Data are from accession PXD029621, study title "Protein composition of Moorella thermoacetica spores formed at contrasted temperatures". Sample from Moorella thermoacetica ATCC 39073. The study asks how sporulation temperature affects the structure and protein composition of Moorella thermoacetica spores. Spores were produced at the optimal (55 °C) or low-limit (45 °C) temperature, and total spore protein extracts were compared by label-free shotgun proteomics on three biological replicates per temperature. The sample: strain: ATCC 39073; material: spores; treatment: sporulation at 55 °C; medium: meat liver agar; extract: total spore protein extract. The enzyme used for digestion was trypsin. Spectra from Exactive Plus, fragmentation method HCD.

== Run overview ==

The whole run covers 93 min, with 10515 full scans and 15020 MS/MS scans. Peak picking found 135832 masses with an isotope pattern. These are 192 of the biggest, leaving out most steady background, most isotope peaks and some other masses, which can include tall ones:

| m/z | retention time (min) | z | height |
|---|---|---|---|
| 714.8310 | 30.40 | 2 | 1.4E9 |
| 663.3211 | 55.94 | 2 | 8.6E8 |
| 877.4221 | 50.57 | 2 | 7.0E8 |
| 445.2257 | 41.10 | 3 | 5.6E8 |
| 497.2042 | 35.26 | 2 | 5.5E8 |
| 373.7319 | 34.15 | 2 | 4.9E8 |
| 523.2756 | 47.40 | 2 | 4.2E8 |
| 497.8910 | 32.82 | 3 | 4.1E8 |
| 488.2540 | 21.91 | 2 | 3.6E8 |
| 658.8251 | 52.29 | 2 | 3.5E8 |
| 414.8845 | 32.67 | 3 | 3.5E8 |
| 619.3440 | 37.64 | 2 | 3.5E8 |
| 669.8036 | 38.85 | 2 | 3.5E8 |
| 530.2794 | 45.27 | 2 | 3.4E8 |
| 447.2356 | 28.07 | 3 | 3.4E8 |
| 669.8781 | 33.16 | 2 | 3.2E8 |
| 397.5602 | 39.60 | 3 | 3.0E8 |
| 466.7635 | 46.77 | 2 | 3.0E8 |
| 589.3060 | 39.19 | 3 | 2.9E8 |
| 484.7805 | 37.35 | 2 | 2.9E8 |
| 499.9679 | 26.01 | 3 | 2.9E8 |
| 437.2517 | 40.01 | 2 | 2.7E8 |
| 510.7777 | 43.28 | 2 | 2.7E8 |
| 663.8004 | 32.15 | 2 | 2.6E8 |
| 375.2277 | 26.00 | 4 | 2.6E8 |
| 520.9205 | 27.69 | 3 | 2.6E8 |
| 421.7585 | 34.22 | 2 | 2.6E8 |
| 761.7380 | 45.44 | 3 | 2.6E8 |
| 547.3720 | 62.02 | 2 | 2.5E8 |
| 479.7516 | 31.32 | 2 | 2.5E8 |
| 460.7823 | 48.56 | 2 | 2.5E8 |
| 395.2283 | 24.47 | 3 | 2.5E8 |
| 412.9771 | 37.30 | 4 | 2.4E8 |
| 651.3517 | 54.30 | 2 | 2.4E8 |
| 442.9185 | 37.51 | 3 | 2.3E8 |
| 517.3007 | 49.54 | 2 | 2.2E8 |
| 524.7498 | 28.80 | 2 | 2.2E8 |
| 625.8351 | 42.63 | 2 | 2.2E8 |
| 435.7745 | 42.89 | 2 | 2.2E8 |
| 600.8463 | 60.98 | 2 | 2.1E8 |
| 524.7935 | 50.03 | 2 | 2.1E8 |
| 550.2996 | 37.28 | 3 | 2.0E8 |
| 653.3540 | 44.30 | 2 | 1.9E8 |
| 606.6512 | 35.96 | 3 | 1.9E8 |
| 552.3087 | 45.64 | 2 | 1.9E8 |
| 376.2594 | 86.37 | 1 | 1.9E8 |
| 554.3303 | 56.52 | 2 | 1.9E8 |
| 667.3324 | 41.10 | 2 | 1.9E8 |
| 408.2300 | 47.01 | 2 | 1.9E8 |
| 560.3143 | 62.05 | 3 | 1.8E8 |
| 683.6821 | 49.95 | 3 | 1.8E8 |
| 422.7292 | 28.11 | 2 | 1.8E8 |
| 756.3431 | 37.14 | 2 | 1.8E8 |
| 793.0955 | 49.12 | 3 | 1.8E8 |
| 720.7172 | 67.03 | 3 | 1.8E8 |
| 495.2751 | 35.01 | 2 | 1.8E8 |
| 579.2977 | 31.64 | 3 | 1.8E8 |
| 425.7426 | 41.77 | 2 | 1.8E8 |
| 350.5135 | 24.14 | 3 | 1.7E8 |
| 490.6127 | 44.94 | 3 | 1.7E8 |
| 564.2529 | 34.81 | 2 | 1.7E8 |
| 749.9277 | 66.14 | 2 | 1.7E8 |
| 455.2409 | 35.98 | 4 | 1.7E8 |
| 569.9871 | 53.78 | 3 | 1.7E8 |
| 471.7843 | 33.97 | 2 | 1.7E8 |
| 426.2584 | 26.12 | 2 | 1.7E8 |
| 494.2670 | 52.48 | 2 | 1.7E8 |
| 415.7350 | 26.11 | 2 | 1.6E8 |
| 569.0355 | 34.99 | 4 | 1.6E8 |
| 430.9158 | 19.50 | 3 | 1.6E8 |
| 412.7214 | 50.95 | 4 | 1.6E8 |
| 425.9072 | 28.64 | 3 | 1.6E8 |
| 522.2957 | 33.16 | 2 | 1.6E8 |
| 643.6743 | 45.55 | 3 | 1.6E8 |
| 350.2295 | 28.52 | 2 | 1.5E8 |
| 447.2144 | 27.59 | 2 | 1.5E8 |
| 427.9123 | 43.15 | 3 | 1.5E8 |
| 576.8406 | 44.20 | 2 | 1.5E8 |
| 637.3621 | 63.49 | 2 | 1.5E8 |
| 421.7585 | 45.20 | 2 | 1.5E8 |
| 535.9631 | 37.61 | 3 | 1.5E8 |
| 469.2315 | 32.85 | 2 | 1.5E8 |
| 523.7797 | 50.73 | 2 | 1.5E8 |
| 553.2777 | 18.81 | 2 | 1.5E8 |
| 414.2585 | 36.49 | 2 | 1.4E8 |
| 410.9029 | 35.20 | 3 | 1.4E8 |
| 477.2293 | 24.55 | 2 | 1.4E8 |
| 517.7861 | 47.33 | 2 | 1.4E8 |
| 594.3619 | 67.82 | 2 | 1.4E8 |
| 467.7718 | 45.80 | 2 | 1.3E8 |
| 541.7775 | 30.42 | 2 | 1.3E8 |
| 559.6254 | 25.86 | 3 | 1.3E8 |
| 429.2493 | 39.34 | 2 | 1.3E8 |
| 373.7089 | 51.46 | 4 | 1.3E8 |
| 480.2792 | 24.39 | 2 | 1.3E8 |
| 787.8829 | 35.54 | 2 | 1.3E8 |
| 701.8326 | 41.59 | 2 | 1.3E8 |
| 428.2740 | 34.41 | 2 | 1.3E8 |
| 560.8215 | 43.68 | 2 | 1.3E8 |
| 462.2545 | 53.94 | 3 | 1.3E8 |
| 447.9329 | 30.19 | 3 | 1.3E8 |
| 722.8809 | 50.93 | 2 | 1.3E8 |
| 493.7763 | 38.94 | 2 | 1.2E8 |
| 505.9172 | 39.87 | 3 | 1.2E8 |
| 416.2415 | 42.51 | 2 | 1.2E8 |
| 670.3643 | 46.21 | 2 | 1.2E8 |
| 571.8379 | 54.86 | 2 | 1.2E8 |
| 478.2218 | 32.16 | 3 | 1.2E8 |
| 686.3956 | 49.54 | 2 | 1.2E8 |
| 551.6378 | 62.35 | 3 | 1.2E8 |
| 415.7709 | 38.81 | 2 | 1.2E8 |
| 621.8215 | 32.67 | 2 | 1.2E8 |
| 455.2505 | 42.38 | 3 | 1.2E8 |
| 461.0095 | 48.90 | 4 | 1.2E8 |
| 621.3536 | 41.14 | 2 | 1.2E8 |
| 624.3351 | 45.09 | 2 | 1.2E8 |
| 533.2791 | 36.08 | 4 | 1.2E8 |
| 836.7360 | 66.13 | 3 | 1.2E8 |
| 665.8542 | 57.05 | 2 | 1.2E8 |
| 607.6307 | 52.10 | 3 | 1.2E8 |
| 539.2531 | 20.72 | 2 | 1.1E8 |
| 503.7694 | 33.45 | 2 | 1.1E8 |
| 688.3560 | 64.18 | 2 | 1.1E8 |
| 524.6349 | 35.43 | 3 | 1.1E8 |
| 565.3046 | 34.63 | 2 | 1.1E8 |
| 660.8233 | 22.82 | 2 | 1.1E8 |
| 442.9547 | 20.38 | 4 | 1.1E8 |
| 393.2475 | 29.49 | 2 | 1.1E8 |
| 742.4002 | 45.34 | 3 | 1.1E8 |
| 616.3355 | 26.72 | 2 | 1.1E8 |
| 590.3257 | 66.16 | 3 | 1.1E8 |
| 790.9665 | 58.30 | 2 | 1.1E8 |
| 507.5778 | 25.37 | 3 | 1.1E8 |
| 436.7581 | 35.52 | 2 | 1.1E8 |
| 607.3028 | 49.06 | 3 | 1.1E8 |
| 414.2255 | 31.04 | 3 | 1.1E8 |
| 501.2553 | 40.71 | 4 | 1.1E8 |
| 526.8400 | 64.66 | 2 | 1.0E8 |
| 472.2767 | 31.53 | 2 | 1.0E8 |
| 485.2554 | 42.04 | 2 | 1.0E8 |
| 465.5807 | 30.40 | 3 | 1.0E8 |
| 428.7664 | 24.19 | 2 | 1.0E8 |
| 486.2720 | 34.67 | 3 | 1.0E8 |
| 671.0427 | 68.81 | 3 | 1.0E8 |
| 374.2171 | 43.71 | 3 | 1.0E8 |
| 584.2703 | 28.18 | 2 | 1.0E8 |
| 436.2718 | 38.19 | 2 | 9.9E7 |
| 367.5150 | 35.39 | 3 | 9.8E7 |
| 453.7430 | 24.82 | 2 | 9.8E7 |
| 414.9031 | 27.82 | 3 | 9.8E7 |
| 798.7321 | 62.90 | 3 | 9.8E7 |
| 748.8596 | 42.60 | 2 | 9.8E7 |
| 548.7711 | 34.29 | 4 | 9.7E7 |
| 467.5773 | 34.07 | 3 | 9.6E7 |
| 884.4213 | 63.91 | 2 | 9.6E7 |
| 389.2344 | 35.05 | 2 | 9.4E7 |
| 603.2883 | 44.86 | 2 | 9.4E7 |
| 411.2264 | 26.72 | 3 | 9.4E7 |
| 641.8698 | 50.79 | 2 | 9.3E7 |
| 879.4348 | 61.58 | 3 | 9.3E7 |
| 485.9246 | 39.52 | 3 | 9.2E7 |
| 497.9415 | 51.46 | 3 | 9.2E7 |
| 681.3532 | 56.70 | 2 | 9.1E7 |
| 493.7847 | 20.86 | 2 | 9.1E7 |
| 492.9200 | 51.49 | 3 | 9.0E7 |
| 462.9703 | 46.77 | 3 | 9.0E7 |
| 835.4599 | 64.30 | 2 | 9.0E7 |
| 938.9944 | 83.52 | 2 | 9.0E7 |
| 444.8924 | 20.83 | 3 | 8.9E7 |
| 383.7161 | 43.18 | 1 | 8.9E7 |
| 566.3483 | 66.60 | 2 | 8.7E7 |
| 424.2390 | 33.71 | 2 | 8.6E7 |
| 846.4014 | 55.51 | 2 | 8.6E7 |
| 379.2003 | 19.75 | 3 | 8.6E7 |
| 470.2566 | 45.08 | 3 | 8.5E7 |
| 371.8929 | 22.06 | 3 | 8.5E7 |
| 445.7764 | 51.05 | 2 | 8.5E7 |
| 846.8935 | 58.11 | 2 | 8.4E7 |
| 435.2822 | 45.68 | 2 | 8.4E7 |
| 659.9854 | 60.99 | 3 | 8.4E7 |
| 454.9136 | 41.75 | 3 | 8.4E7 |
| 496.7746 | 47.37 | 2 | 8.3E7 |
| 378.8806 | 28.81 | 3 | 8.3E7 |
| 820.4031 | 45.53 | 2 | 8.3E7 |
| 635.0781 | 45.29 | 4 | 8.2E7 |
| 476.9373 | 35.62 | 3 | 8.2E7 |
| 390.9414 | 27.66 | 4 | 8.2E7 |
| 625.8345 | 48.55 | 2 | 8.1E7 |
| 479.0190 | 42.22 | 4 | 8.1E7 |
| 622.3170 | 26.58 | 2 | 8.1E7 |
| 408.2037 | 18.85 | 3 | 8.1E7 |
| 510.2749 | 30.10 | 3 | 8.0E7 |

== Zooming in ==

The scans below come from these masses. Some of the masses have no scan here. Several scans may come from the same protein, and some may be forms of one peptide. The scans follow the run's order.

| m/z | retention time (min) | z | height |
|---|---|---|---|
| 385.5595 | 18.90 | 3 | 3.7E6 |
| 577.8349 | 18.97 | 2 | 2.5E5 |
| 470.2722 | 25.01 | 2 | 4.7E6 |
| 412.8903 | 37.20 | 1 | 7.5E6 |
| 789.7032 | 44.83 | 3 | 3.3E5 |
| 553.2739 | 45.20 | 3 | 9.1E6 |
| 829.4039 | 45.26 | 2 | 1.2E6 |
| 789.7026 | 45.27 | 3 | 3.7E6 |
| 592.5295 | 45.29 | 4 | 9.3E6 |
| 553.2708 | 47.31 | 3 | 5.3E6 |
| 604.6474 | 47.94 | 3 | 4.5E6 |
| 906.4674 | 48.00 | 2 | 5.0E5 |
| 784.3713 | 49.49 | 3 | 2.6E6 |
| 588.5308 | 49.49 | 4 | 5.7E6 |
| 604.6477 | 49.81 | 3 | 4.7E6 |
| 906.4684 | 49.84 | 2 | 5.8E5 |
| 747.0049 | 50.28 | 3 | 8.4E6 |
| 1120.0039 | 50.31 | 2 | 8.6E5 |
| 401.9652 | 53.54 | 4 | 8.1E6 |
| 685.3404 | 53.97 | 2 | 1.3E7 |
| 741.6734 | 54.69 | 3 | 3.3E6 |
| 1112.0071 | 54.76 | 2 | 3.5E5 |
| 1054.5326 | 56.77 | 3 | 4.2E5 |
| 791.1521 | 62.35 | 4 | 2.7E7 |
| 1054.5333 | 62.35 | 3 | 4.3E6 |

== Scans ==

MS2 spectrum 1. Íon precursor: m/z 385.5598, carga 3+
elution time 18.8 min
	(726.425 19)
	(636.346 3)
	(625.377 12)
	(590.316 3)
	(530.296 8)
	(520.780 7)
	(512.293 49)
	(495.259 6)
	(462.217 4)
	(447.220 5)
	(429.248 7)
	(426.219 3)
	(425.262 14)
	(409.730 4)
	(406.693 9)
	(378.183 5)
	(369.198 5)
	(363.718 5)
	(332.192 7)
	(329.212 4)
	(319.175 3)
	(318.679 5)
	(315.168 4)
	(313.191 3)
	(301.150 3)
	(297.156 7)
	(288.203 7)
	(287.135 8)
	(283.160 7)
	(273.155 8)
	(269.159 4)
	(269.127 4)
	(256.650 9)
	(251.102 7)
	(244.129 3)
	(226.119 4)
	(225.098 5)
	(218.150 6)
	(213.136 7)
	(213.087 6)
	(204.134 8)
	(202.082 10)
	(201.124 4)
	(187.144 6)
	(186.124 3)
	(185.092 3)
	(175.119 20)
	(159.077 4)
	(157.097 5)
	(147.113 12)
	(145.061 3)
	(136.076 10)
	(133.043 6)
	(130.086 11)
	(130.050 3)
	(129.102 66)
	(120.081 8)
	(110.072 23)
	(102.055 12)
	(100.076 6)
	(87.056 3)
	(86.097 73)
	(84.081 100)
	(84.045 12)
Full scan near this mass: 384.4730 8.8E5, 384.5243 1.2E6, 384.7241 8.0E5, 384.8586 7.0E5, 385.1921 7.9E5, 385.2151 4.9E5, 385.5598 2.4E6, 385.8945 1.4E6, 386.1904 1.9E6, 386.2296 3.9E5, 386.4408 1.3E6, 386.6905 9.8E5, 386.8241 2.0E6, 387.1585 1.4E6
Putative peptide: KSGGVTISHLR (99%)
Peak labels: K-NH3 immonium 84.081 | L/I immonium 86.097 | y4 512.293 | H immonium 110.072 | y1 175.119 | y6 726.425 | y3 425.262 | y5 625.377 | int. SGG 202.082 | y4++ 256.650 | b6 530.296 | b3 273.155 | y3++ 213.136 | b5 429.248 | y2 288.203 | y6++ 363.718 | int. GGVT 315.168 | y5++ 313.191 | int. SGGV 301.150

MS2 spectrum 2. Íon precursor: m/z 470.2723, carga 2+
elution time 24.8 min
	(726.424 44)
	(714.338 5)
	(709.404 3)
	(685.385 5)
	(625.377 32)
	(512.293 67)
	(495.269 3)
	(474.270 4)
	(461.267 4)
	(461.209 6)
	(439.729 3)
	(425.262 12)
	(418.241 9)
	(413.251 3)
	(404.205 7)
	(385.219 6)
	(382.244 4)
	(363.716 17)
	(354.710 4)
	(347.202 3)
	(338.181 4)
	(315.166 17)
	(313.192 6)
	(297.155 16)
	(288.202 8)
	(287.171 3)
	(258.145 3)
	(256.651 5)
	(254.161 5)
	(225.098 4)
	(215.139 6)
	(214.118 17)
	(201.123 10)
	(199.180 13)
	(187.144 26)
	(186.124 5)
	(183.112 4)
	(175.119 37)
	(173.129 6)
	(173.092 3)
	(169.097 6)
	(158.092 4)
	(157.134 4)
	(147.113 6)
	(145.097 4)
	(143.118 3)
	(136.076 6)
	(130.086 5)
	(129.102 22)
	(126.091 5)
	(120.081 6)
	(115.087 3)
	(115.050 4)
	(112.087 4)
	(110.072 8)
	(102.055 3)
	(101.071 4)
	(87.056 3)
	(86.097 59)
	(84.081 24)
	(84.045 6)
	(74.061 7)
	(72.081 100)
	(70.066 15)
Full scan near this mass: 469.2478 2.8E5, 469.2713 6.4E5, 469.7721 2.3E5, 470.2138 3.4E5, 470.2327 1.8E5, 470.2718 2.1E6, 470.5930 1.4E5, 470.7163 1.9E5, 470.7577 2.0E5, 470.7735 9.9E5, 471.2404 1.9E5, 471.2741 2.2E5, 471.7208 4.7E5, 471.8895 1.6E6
Against scan 1, the neutral mass is about 215.13 Da lighter. Recurring here: that scan's y2, y3, y4, y4++, y5, y5++, y6 and y6++. Moved by the same mass: scan 1's b5 to 214.118 (b3 here), b6 to 315.166 (b4 here).
Putative peptide: GGVTISHLR (99%)
Peak labels: V immonium 72.081 | y4 512.293 | L/I immonium 86.097 | y6 726.424 | y1 175.119 | y5 625.377 | int. TI-CO 187.144 | b3 214.118 | b4 315.166 | y6++ 363.716 | b4-H2O 297.155 | y3 425.262 | int. VT 201.123 | H immonium 110.072 | y2 288.202 | T immonium 74.061 | int. TI 215.139 | int. VT-CO 173.129 | y5++ 313.192 | y4++ 256.651 | a3 186.124 | y6-H2O++ 354.710 | b2 115.050 | y1-NH3 158.092 | int. SH 225.098 | int. VT-H2O 183.112 | int. ISH 338.181 | R-NH3 immonium 112.087 | p-H2O++ 461.267 | int. GVT 258.145 | a2 87.056 | y4-NH3 495.269 | y7++ 413.251 | a4 287.171 | y6-NH3 709.404

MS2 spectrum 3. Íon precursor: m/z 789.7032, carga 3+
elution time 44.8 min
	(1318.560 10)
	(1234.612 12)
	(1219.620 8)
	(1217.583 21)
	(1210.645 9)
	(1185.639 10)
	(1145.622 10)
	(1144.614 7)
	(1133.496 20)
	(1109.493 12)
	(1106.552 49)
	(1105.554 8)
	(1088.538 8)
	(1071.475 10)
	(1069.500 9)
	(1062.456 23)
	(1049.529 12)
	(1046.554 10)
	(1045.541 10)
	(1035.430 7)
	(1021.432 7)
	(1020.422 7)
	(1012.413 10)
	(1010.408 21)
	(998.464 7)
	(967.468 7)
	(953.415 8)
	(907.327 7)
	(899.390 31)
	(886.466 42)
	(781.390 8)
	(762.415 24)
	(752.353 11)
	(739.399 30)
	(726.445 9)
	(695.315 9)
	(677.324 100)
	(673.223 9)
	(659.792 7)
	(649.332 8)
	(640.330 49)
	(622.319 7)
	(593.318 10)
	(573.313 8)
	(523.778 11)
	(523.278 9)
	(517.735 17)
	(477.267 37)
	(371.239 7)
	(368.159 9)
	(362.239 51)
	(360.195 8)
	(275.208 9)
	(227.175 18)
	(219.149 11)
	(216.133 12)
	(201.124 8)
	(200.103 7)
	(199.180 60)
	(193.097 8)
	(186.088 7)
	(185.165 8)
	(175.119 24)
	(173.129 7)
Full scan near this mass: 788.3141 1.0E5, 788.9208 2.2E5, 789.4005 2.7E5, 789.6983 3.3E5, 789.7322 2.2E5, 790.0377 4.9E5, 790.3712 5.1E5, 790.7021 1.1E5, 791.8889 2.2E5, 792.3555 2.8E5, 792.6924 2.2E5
Putative peptide: IIGDHTDM[+15.9949]YAQGYFVYDSKK (99%)
Peak labels: a2 199.180 | y3 362.239 | y5 640.330 | y9 1106.552 | y7 886.466 | y4 477.267 | b8 899.390 | y6 739.399 | b9 1062.456 | y10-NH3 1217.583 | b10 1133.496 | b2 227.175 | int. SK 216.133 | y8 1049.529 | y10 1234.612 | b7 752.353 | y2 275.208 | int. GYF 368.159 | b10-CH4SO 1069.500 | y9-H2O 1088.538 | y5-H2O 622.319 | b9-CH4SO 998.464 | b12++ 659.792 | int. QG 186.088 | int. AQ 200.103

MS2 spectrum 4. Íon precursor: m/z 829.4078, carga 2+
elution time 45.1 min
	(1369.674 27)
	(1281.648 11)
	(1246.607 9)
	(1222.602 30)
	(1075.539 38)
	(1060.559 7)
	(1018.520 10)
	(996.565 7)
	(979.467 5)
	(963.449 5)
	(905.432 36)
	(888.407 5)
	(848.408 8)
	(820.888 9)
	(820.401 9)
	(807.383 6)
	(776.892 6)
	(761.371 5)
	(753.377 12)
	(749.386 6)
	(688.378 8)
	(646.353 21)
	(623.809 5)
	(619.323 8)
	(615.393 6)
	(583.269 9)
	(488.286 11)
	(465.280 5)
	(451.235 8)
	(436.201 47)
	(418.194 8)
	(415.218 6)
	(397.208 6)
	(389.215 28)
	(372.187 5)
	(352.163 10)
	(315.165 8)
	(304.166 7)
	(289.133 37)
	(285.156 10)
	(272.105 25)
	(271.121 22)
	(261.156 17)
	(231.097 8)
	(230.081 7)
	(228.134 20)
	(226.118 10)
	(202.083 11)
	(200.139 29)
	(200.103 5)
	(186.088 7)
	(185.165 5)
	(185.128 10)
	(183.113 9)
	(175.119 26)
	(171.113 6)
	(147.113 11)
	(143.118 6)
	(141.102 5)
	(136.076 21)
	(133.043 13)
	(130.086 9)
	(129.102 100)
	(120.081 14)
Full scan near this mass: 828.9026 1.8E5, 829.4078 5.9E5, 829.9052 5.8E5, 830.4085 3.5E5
Putative peptide: C[+57.0215]KFFGLGSDGTVGANK (99%)
Peak labels: y1-H2O 129.102 | b3 436.201 | y12 1075.539 | b2 289.133 | y10 905.432 | y13 1222.602 | y4 389.215 | y14 1369.674 | b2-NH3 272.105 | b2-H2O 271.121 | y7 646.353 | int. GLG 228.134 | y2 261.156 | F immonium 120.081 | a1 133.043 | b6 753.377 | y1 147.113 | y5 488.286 | y11 1018.520 | int. FFG 352.163 | p-H2O++ 820.401 | b4 583.269 | p-NH3++ 820.888 | y1-NH3 130.086 | y3-NH3 315.165 | y9 848.408 | b3-H2O 418.194 | int. AN 186.088 | y15++ 749.386 | int. GL-CO 143.118 | int. GL 171.113 | y4-NH3 372.187 | y8 761.371 | y10-NH3 888.407

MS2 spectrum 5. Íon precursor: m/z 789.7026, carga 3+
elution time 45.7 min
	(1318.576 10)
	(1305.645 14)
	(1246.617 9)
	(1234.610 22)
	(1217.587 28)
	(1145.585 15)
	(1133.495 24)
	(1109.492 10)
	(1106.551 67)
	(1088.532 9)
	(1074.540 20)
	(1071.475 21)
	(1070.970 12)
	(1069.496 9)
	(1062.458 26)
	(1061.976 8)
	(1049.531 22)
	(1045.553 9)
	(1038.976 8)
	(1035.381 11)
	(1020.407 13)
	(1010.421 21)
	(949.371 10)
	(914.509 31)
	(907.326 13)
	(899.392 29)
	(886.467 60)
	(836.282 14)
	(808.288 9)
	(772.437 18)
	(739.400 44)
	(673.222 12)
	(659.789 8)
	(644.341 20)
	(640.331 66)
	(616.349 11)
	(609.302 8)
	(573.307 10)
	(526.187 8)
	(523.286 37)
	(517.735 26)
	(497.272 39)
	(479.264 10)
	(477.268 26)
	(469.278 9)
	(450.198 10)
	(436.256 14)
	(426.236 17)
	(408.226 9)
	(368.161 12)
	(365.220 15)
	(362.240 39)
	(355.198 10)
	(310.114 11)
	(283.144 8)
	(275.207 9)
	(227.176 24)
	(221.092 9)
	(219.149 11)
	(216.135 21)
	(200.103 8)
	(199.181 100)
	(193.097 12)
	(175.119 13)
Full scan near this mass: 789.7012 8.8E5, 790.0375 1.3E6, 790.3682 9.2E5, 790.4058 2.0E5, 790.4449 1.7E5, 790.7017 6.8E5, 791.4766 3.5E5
Same precursor as scan 3. The peaks in common include scan 3's y3, y4, y5, y6, y7, y8, y9 and y10.
Putative peptide: IIGDHTDM[+15.9949]YAQGYFVYDSKK (99%)
Peak labels: a2 199.181 | y9 1106.551 | y5 640.331 | y7 886.467 | y6 739.400 | y3 362.240 | b8 899.392 | y10-NH3 1217.587 | y4 477.268 | b9 1062.458 | b2 227.176 | b10 1133.495 | y8 1049.531 | y10 1234.610 | int. SK 216.135 | y18++ 13C 1071.475 | y11 1305.645 | y18++ 1070.970 | int. GY-CO 193.097 | int. GYF 368.161 | int. GDH 310.114 | b12 1318.576 | b8++ 450.198 | y2 275.207 | b10-CH4SO 1069.496 | int. GY 221.092 | y9-H2O 1088.532 | int. AQ 200.103 | y18-CH4SO++ 1038.976 | b12++ 659.789 | y10-NH3++ 609.302

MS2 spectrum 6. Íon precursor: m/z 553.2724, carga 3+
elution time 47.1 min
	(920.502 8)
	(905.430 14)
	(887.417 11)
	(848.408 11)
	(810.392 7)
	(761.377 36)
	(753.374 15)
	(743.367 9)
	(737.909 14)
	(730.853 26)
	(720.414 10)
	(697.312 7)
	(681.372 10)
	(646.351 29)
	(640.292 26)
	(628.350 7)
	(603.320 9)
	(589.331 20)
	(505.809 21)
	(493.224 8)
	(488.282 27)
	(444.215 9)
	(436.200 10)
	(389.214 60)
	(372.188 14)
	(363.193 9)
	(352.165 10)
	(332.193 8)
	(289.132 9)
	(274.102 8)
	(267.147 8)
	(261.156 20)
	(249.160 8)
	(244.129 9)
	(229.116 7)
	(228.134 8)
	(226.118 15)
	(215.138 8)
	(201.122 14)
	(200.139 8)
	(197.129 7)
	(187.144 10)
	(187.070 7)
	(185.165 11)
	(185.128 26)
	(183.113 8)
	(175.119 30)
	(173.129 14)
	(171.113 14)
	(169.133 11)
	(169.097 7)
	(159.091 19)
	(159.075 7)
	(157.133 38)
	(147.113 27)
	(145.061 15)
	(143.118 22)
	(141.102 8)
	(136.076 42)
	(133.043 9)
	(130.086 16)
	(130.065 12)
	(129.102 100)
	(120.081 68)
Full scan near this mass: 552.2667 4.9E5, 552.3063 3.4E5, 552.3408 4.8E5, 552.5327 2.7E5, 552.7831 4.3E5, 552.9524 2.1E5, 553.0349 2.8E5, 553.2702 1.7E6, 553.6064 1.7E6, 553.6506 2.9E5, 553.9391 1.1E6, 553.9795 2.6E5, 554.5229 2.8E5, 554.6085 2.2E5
The same neutral mass as scan 4, at another charge, but 2 min later. Recurring here: scan 4's y1, y2, y4, y5, y7, y8, y9 and y10.
Putative peptide: C[+57.0215]KFFGLGSDGTVGANK (99%)
Peak labels: y1-H2O 129.102 | F immonium 120.081 | y4 389.214 | y8 761.377 | y7 646.351 | y1 147.113 | y5 488.282 | b5 640.292 | int. GL-CO 143.118 | y2 261.156 | y6 589.331 | y1-NH3 130.086 | b6 753.374 | int. GS 145.061 | y10 905.430 | y4-NH3 372.188 | int. TV-CO 173.129 | int. GL 171.113 | int. TV 201.122 | y9 848.408 | y10-H2O 887.417 | int. FFG 352.165 | b3 436.200 | b2 289.132 | a1 133.043 | y8-H2O 743.367 | y2-NH3 244.129 | y10-H2O++ 444.215 | int. TV-H2O 183.113 | int. GLG 228.134 | int. DGT 274.102 | y3 332.193 | b7 810.392 | int. GT 159.075

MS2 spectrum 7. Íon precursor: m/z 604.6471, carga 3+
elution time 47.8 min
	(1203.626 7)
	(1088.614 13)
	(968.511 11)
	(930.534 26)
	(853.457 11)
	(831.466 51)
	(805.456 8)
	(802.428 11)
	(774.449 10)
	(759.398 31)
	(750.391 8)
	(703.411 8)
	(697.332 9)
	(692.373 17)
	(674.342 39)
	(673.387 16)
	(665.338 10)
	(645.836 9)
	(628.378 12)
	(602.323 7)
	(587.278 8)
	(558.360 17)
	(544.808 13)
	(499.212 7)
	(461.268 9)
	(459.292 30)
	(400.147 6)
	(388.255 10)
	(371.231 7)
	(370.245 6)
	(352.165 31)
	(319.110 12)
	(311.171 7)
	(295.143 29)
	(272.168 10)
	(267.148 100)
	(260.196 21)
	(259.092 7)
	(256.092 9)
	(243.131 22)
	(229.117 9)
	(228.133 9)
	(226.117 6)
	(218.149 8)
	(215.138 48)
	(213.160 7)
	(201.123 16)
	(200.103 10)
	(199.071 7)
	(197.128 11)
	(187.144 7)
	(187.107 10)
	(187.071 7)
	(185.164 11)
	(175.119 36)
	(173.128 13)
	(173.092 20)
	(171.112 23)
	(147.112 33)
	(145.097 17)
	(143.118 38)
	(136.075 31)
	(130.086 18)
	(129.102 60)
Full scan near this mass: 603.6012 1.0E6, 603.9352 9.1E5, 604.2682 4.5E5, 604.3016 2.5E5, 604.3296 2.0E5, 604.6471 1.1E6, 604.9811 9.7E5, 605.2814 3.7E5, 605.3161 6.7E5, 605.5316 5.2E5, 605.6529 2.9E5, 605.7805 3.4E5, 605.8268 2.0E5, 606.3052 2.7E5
Putative peptide: FFGLGSDGTVGANKNSIK (99%)
Peak labels: a2 267.148 | y1-H2O 129.102 | y8 831.466 | y14++ 674.342 | int. GL-CO 143.118 | y1 147.112 | b3 352.165 | y16++ 759.398 | b2 295.143 | y9 930.534 | int. GL 171.112 | y2 260.196 | y1-NH3 130.086 | int. TV 201.123 | int. TV-CO 173.128 | y11++ 544.808 | y11 1088.614 | y14-H2O++ 665.338 | y7 774.449 | y4 461.268 | int. GLG 228.133 | y13++ 645.836 | y6 703.411 | y16-H2O++ 750.391 | y12 1203.626 | y12++ 602.323

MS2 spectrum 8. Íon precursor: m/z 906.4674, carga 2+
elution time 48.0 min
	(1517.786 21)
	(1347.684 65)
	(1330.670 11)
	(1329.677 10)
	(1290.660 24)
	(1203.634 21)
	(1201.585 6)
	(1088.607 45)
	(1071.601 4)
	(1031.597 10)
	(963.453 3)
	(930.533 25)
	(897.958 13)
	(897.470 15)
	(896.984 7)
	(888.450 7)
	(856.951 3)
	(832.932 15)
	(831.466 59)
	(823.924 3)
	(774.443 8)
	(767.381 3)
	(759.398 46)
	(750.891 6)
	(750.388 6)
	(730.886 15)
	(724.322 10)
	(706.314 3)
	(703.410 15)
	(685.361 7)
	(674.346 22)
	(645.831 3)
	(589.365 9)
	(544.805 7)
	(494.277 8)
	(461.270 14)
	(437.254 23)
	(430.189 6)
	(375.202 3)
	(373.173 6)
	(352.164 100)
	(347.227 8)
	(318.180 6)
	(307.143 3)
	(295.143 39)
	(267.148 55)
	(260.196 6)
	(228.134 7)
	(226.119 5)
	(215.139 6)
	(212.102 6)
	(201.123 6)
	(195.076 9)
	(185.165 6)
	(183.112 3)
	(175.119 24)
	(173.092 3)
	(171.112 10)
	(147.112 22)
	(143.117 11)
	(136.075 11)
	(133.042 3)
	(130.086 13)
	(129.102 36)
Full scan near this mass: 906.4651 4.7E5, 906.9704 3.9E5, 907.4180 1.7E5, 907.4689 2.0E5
Same neutral mass as scan 7, in a different charge state and at about the same time. The peaks in common include that scan's y8, y9, y11, y11++, y12, y13++, y14++ and y16++.
Putative peptide: FFGLGSDGTVGANKNSIK (99%)
Peak labels: b3 352.164 | y14 1347.684 | y8 831.466 | a2 267.148 | y16++ 759.398 | y11 1088.607 | b2 295.143 | y1-H2O 129.102 | y9 930.533 | y13 1290.660 | y1 147.112 | y14++ 674.346 | y12 1203.634 | y16 1517.786 | y17++ 832.932 | y15++ 730.886 | y6 703.410 | y4 461.270 | p-NH3++ 897.958 | y1-NH3 130.086 | int. GL-CO 143.117 | y14-H2O 13C 1330.670 | y14-H2O 1329.677 | int. GL 171.112 | b7 724.322 | y5 589.365 | y7 774.443 | y3 347.227 | int. GLG 228.134 | y11++ 544.805 | y16-NH3++ 750.891 | int. TV 201.123 | y16-H2O++ 750.388 | int. LGSD 373.173 | y2 260.196 | int. FGL 318.180 | b7-H2O 706.314 | y17-H2O++ 823.924 | int. FGLG 375.202 | y13++ 645.831 | b10-H2O 963.453 | int. TV-H2O 183.112

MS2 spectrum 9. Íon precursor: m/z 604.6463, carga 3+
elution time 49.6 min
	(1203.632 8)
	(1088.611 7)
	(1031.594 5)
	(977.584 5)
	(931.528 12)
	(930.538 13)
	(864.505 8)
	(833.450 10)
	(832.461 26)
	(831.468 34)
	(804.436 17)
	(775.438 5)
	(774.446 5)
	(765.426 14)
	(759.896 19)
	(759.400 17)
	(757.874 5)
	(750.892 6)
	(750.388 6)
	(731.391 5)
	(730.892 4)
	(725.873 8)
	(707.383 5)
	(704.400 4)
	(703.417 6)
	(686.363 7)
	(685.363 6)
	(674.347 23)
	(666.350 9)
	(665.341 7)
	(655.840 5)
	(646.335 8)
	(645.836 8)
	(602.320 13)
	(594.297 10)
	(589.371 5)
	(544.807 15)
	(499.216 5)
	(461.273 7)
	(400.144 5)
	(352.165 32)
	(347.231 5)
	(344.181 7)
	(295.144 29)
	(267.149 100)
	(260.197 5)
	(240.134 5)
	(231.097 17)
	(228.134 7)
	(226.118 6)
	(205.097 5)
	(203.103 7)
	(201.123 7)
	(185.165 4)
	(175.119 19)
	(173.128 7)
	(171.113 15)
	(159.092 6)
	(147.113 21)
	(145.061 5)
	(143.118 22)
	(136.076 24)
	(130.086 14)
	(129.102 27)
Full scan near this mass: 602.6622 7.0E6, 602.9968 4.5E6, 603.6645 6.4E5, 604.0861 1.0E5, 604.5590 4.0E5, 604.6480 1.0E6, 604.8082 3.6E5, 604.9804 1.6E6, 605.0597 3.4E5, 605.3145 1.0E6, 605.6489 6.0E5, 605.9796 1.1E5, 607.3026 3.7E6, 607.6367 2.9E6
The same precursor as scan 7, but 2 min later. Shared peaks include scan 7's y9, y11, y11++, y12, y12++, y13++, y14++ and y16++.
Putative peptide: FFGLGSDGTVGANKNSIK (99%)
Peak labels: a2 267.149 | y8 831.468 | b3 352.165 | b2 295.144 | y1-H2O 129.102 | y14++ 674.347 | int. GL-CO 143.118 | y1 147.113 | y16++ 13C 759.896 | y16++ 759.400 | y11++ 544.807 | int. GL 171.113 | y1-NH3 130.086 | y9 930.538 | y12++ 602.320 | y13++ 645.836 | y13++ 13C 646.335 | y12 1203.632 | y11 1088.611 | y14-H2O++ 665.341 | int. TV-CO 173.128 | y4 461.273 | int. GLG 228.134 | int. TV 201.123 | y16-NH3++ 750.892 | y6 703.417 | y16-H2O++ 750.388 | int. FG 205.097 | int. GS 145.061 | y2 260.197 | y3 347.231 | y5 589.371 | y15++ 13C 731.391 | y10 1031.594 | y7 774.446 | y15++ 730.892

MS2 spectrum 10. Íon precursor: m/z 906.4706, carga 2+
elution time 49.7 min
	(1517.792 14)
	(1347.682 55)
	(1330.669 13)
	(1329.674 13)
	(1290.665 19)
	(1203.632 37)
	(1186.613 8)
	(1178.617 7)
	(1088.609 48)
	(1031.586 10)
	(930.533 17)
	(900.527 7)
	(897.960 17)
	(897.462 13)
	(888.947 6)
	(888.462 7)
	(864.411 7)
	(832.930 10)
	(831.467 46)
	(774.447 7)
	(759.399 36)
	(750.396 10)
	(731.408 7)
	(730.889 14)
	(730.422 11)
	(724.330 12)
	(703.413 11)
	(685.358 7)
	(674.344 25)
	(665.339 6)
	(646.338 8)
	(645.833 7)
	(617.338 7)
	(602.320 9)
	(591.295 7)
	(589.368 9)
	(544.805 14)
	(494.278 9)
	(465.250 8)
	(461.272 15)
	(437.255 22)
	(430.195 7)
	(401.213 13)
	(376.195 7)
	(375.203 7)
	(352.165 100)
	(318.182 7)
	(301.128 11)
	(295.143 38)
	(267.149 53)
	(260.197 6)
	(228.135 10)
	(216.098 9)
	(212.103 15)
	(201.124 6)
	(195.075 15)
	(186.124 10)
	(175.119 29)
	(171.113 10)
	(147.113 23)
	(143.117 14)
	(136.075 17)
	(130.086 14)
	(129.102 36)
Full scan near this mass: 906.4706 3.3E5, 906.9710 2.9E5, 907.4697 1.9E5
The same precursor as scan 8, but 2 min later. Shared peaks include that scan's y13, y13++, y14, y14++, y15++, y16, y16++ and y17++.
Putative peptide: FFGLGSDGTVGANKNSIK (99%)
Peak labels: b3 352.165 | y14 1347.682 | a2 267.149 | y11 1088.609 | y8 831.467 | b2 295.143 | y12 1203.632 | y1-H2O 129.102 | y16++ 759.399 | y14++ 674.344 | y1 147.113 | a4 437.255 | y13 1290.665 | p-NH3++ 897.960 | y9 930.533 | y4 461.272 | y1-NH3 130.086 | y16 1517.792 | int. GL-CO 143.117 | y15++ 730.889 | y11++ 544.805 | p-H2O++ 897.462 | y14-NH3 1330.669 | y14-H2O 1329.674 | b7 724.330 | y6 703.413 | y17++ 832.930 | int. GL 171.113 | y16-H2O++ 750.396 | y10 1031.586 | int. GLG 228.135 | y5 589.368 | y12++ 602.320 | b4 465.250 | y12-NH3 1186.613 | y13++ 13C 646.338 | y13++ 645.833 | y7 774.447 | b6-H2O 591.295 | int. FGL 318.182 | int. FGLG 375.203 | y14-H2O++ 665.339 | y2 260.197 | int. TV 201.124

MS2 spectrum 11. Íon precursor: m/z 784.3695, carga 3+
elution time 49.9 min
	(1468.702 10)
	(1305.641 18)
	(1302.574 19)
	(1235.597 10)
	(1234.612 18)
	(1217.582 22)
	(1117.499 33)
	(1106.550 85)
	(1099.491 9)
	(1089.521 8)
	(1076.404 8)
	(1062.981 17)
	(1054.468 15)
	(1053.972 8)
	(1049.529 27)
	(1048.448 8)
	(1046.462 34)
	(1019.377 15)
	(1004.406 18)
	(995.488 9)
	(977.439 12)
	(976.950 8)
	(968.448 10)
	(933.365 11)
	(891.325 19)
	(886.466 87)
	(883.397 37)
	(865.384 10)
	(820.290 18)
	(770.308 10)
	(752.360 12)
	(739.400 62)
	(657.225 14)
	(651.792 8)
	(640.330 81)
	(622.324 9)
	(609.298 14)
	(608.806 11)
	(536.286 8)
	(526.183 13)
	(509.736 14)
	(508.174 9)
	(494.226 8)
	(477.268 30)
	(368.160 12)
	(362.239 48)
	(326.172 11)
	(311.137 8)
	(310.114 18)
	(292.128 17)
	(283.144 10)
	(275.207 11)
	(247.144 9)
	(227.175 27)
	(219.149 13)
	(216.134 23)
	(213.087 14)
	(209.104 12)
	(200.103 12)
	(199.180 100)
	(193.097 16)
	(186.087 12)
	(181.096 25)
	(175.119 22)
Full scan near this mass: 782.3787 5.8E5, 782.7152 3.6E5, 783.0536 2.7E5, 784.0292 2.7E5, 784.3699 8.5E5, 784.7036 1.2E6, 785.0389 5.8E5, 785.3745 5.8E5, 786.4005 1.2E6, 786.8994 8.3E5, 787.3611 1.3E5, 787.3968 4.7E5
Compared with scan 5, the neutral mass is about 16.00 Da lighter. Recurring here: scan 5's y4, y5, y6, y7, y8, y9, y10 and y11. Shifted by that mass, divided by the ion's charge: that scan's b8 to 883.397, b9 to 1046.462, b10 to 1117.499, b12 to 1302.574, b12++ to 651.792.
Putative peptide: IIGDHTDMYAQGYFVYDSKK (99%)
Peak labels: a2 199.180 | y7 886.466 | y9 1106.550 | y5 640.330 | y6 739.400 | y3 362.239 | b8 883.397 | b9 1046.462 | b10 1117.499 | y4 477.268 | b2 227.175 | y8 1049.529 | int. SK 216.134 | y10-NH3 1217.582 | b12 1302.574 | y10 1234.612 | y11 1305.641 | int. GDH 310.114 | y18-H2O++ 13C 1054.468 | y10-NH3++ 609.298 | int. FV-CO 219.149 | b7 752.360 | int. QG 186.087 | int. AQ 200.103 | int. GYF 368.160 | y10-H2O++ 608.806 | y2 275.207 | b8-H2O 865.384 | y12 1468.702 | int. YF-CO 283.144 | b10-H2O 1099.491 | int. FV 247.144 | y5-H2O 622.324 | b5 536.286 | y18-H2O++ 1053.972 | y9-NH3 1089.521 | int. YF 311.137 | b12++ 651.792 | y16++ 976.950 | int. YDSK 494.226

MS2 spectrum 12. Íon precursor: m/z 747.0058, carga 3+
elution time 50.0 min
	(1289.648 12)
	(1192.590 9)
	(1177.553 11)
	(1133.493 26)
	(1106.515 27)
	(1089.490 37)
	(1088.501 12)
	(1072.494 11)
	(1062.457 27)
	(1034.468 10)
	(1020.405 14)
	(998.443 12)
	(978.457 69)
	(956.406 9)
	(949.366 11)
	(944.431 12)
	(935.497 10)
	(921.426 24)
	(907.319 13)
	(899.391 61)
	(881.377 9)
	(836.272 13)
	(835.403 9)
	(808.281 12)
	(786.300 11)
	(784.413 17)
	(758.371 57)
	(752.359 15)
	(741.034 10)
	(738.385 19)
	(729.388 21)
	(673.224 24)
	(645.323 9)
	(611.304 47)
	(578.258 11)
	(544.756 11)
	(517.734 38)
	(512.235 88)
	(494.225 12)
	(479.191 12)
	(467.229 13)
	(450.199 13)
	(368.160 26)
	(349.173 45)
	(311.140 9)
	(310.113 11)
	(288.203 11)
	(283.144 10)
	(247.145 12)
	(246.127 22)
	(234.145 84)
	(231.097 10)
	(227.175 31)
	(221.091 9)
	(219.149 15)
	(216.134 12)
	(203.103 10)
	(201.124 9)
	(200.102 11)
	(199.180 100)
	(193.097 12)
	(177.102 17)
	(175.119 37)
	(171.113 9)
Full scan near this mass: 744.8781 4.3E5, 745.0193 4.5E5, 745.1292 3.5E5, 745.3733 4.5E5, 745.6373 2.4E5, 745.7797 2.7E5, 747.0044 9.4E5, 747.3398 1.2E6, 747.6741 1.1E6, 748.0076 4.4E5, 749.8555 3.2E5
Relative to scan 5, the neutral mass is about 128.09 Da lighter. Recurring here: scan 5's b2, b8, b8++, b9 and b10. Shifted by that mass: that scan's y3 to 234.145 (y2 here), y4 to 349.173 (y3 here), y5 to 512.235 (y4 here), y6 to 611.304 (y5 here), y7 to 758.371 (y6 here).
Putative peptide: IIGDHTDM[+15.9949]YAQGYFVYDSK (99%)
Peak labels: a2 199.180 | y4 512.235 | y2 234.145 | y8 978.457 | b8 899.391 | y6 758.371 | y5 611.304 | y3 349.173 | y9-NH3 1089.490 | b2 227.175 | b9 1062.457 | y9 1106.515 | b10 1133.493 | int. GYF 368.160 | b7 752.359 | int. FV-CO 219.149 | int. GYFV 467.229 | b8++ 450.199 | y4-H2O 494.225 | y2-H2O 216.134 | int. GY-CO 193.097 | y9-H2O 1088.501 | int. FV 247.145 | int. GDH 310.113 | y10 1177.553 | y9-H2O++ 544.756 | int. AQ 200.102 | int. YF-CO 283.144 | a9 1034.468 | int. YF 311.140 | int. GY 221.091 | int. IG 171.113 | b8-H2O 881.377

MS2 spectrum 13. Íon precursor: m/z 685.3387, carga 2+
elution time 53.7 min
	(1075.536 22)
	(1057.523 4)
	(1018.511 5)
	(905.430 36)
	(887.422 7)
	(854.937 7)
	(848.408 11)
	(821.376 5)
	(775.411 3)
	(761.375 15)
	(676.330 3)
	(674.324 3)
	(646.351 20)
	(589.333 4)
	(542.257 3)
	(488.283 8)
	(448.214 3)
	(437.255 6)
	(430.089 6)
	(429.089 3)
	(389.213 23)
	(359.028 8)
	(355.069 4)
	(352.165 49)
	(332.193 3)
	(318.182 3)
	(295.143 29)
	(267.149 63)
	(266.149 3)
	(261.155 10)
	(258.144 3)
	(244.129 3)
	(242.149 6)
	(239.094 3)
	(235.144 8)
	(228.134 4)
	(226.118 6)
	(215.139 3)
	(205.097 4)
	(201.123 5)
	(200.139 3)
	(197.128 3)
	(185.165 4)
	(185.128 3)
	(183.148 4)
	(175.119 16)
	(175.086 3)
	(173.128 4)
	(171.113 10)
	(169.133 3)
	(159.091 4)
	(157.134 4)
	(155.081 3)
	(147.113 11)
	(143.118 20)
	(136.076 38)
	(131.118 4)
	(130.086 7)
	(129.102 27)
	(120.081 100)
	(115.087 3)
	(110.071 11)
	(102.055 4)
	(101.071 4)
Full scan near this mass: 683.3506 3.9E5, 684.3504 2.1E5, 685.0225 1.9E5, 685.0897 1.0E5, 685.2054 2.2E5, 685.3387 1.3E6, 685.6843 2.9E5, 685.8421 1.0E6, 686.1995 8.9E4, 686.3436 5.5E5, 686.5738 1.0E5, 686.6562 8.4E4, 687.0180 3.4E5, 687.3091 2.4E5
Against scan 6, this peptide measures about 288.13 Da lighter. The peaks in common include that scan's y3, y4, y5, y6, y7, y8, y9 and y10. Moved by the same mass: that scan's b5 to 352.165 (b3 here).
Putative peptide: FFGLGSDGTVGANK (99%)
Peak labels: F immonium 120.081 | a2 267.149 | b3 352.165 | y10 905.430 | b2 295.143 | y1-H2O 129.102 | y4 389.213 | y12 1075.536 | y7 646.351 | int. GL-CO 143.118 | y8 761.375 | y9 848.408 | y1 147.113 | int. GL 171.113 | y2 261.155 | y5 488.283 | y1-NH3 130.086 | y10-H2O 887.422 | int. TV 201.123 | y11 1018.511 | int. FG 205.097 | int. GLG 228.134 | y6 589.333 | y12-H2O 1057.523 | int. TV-CO 173.128 | y3 332.193 | y2-NH3 244.129 | int. LGS 258.144 | p-H2O++ 676.330 | int. FGL 318.182

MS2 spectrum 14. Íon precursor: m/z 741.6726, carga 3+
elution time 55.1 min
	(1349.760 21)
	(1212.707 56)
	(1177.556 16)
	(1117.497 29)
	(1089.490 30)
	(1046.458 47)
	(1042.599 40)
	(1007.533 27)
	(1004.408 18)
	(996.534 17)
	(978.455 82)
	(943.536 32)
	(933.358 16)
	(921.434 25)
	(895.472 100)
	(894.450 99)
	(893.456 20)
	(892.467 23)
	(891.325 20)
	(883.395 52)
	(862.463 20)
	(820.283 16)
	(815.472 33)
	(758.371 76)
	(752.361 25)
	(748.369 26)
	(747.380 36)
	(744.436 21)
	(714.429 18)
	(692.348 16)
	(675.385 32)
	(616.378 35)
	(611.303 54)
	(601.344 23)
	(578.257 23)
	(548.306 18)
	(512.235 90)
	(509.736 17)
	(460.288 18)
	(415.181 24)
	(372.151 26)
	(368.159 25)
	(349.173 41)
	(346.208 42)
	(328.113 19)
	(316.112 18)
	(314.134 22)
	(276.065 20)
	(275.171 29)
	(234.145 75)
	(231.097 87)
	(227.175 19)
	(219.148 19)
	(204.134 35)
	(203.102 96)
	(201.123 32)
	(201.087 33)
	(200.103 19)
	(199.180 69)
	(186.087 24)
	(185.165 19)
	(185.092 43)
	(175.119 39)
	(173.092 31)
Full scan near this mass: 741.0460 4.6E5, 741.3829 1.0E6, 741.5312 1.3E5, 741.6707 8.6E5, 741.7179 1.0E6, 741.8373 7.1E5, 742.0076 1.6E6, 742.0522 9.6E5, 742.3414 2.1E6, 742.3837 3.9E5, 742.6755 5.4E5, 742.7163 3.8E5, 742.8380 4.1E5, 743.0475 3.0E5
Against scan 12, this peptide measures about 16.00 Da lighter. The peaks in common include scan 12's b7, y2, y3, y4, y5, y6, y8 and y10. Shifted by that mass: scan 12's b8 to 883.395, b9 to 1046.458, b10 to 1117.497.
Putative peptide: IIGDHTDMYAQGYFVYDSK (99%)
Peak labels: y4 512.235 | y8 978.455 | y6 758.371 | y2 234.145 | a2 199.180 | y5 611.303 | b8 883.395 | b9 1046.458 | y3 349.173 | y9-NH3 1089.490 | b10 1117.497 | int. GYF 368.159 | b7 752.361 | y7 921.434 | b2 227.175 | y10 1177.556

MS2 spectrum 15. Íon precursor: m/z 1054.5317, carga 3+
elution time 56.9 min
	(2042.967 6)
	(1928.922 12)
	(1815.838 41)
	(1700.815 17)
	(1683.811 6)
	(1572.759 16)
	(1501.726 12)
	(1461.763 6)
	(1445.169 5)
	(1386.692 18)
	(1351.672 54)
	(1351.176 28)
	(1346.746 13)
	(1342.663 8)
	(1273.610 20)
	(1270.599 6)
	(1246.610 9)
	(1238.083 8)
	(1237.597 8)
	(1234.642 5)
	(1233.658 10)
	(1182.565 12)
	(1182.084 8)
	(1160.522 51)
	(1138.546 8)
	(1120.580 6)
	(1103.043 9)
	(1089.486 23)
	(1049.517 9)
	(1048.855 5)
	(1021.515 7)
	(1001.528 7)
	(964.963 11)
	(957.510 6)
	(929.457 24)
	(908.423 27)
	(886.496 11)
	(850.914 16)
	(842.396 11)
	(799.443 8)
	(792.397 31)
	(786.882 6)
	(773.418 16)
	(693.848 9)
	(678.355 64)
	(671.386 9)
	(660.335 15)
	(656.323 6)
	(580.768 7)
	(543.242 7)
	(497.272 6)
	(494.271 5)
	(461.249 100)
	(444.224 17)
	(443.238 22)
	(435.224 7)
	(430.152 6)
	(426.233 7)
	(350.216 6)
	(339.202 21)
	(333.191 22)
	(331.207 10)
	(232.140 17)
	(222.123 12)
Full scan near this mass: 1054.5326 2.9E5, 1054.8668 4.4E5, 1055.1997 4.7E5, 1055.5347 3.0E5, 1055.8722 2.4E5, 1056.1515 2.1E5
Putative peptide: FGKQPIQSAYLIDQADLIAC[+57.0215]HNPSYVGR (99%)
Peak labels: b4 461.249 | y6 678.355 | y24++ 13C 1351.672 | y10 1160.522 | y16 1815.838 | y7 792.397 | y24++ 1351.176 | y16++ 908.423 | y8 929.457 | y9 1089.486 | b4-H2O 443.238 | b3 333.191 | int. QPI 339.202 | y11 1273.610 | y12 1386.692 | y15 1700.815 | y2 232.140 | b4-NH3 444.224 | y15++ 850.914 | y14 1572.759 | int. PIQSAY 660.335 | b12 1346.746 | y13 1501.726 | y17 1928.922 | b4-H2O++ 222.123 | y17++ 964.963 | y15-NH3++ 842.396 | b11 1233.658 | y3 331.207 | y19++ 1103.043 | b6 671.386 | y12++ 693.848 | b7 799.443 | y24-NH3++ 1342.663 | y22-NH3++ 1237.597 | y21++ 1182.084 | y20++ 1138.546 | b18++ 1001.528 | int. PIQS 426.233 | b8-NH3++ 435.224 | y10++ 580.768 | y18++ 1021.515 | y14++ 786.882 | b10 1120.580 | b13 1461.763 | int. DQAD 430.152 | int. PIQSA 497.272 | b9 957.510 | y4 494.271 | p-NH3+++ 1048.855

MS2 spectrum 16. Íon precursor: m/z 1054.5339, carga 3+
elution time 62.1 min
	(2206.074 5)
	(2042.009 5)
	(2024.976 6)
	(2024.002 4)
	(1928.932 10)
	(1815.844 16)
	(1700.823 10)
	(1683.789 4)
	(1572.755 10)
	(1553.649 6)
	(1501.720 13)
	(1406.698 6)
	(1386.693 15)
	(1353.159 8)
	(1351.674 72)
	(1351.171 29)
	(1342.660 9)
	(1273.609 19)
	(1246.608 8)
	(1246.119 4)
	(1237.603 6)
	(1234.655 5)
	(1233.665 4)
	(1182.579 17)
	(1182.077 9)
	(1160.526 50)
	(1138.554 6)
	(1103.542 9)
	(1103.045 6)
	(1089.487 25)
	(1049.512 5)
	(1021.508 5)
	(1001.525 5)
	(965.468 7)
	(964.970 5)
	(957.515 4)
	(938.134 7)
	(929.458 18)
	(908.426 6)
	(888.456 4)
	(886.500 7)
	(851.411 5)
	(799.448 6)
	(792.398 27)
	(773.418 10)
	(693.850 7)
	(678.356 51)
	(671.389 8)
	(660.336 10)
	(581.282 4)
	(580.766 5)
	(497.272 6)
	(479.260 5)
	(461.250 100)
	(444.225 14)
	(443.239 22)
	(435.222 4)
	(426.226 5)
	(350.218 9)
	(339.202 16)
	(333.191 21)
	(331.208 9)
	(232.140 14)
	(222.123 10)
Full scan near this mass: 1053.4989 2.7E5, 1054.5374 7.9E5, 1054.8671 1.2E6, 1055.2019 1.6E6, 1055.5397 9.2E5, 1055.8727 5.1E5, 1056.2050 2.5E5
The same precursor as scan 15, but 5 min later. Shared peaks include that scan's y16++, y17, y17++, y18++, y19++, y20++, y21++ and y24++.
Putative peptide: FGKQPIQSAYLIDQADLIAC[+57.0215]HNPSYVGR (99%)
Peak labels: b4 461.250 | y24++ 13C 1351.674 | y6 678.356 | y10 1160.526 | y24++ 1351.171 | y7 792.398 | y9 1089.487 | b4-H2O 443.239 | b3 333.191 | y11 1273.609 | y8 929.458 | y21++ 13C 1182.579 | y16 1815.844 | int. QPI 339.202 | y12 1386.693 | y2 232.140 | b4-NH3 444.225 | y13 1501.720 | y17 1928.932 | b4-H2O++ 222.123 | y14 1572.755 | int. PIQSAY 660.336 | y15 1700.823 | b10-NH3 1103.542 | y24-NH3++ 1342.660 | y3 331.208 | y21++ 1182.077 | b6 671.389 | y17++ 13C 965.468 | y12++ 693.850 | b7 799.448 | y20++ 1138.554 | int. PIQSA 497.272 | y18-NH3 2024.976 | y16++ 908.426 | y25-NH3++ 1406.698 | y19++ 1103.045 | y18 2042.009 | y17++ 964.970 | y18++ 1021.508 | y10++ 580.766 | b9++ 479.260 | int. SAYL 435.222 | b9 957.515 | y15-NH3 1683.789 | b11 1233.665 | b16++ 888.456 | y18-H2O 2024.002

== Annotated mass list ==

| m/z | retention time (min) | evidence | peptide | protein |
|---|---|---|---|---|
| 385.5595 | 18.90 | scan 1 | KSGGVTISHLR | Moth_0064 |
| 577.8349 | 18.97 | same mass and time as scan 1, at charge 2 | KSGGVTISHLR | Moth_0064 |
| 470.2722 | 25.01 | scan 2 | GGVTISHLR | Moth_0064 |
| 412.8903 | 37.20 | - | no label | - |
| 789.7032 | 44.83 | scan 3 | IIGDHTDM[+15.9949]YAQGYFVYDSKK | Moth_0064 |
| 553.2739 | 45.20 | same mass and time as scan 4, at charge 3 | C[+57.0215]KFFGLGSDGTVGANK | Moth_0064 |
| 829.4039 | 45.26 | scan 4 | C[+57.0215]KFFGLGSDGTVGANK | Moth_0064 |
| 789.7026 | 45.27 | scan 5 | IIGDHTDM[+15.9949]YAQGYFVYDSKK | Moth_0064 |
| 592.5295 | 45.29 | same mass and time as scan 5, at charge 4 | IIGDHTDM[+15.9949]YAQGYFVYDSKK | Moth_0064 |
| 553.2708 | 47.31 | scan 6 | C[+57.0215]KFFGLGSDGTVGANK | Moth_0064 |
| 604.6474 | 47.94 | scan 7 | FFGLGSDGTVGANKNSIK | Moth_0064 |
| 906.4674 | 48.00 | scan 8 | FFGLGSDGTVGANKNSIK | Moth_0064 |
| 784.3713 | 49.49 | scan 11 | IIGDHTDMYAQGYFVYDSKK | Moth_0064 |
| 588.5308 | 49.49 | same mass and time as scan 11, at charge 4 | IIGDHTDMYAQGYFVYDSKK | Moth_0064 |
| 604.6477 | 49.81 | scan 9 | FFGLGSDGTVGANKNSIK | Moth_0064 |
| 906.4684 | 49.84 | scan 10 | FFGLGSDGTVGANKNSIK | Moth_0064 |
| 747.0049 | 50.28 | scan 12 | IIGDHTDM[+15.9949]YAQGYFVYDSK | Moth_0064 |
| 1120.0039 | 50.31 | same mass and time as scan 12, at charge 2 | IIGDHTDM[+15.9949]YAQGYFVYDSK | Moth_0064 |
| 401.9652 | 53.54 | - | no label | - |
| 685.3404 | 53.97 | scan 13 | FFGLGSDGTVGANK | Moth_0064 |
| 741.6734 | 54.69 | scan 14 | IIGDHTDMYAQGYFVYDSK | Moth_0064 |
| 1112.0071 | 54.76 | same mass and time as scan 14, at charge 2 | IIGDHTDMYAQGYFVYDSK | Moth_0064 |
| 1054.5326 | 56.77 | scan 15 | FGKQPIQSAYLIDQADLIAC[+57.0215]HNPSYVGR | Moth_0064 |
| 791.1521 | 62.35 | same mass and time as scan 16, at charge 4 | FGKQPIQSAYLIDQADLIAC[+57.0215]HNPSYVGR | Moth_0064 |
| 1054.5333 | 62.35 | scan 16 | FGKQPIQSAYLIDQADLIAC[+57.0215]HNPSYVGR | Moth_0064 |

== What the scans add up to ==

- Scans 1, 2, 3, 4, 5, 6, 7, 8, 9, 10, 11, 12, 13, 14, 15 and 16: 8 peptides of Pyruvate:ferredoxin oxidoreductase (Moth_0064, Q2RMD6). These scans cover residues 417-494 of its 1171 residues.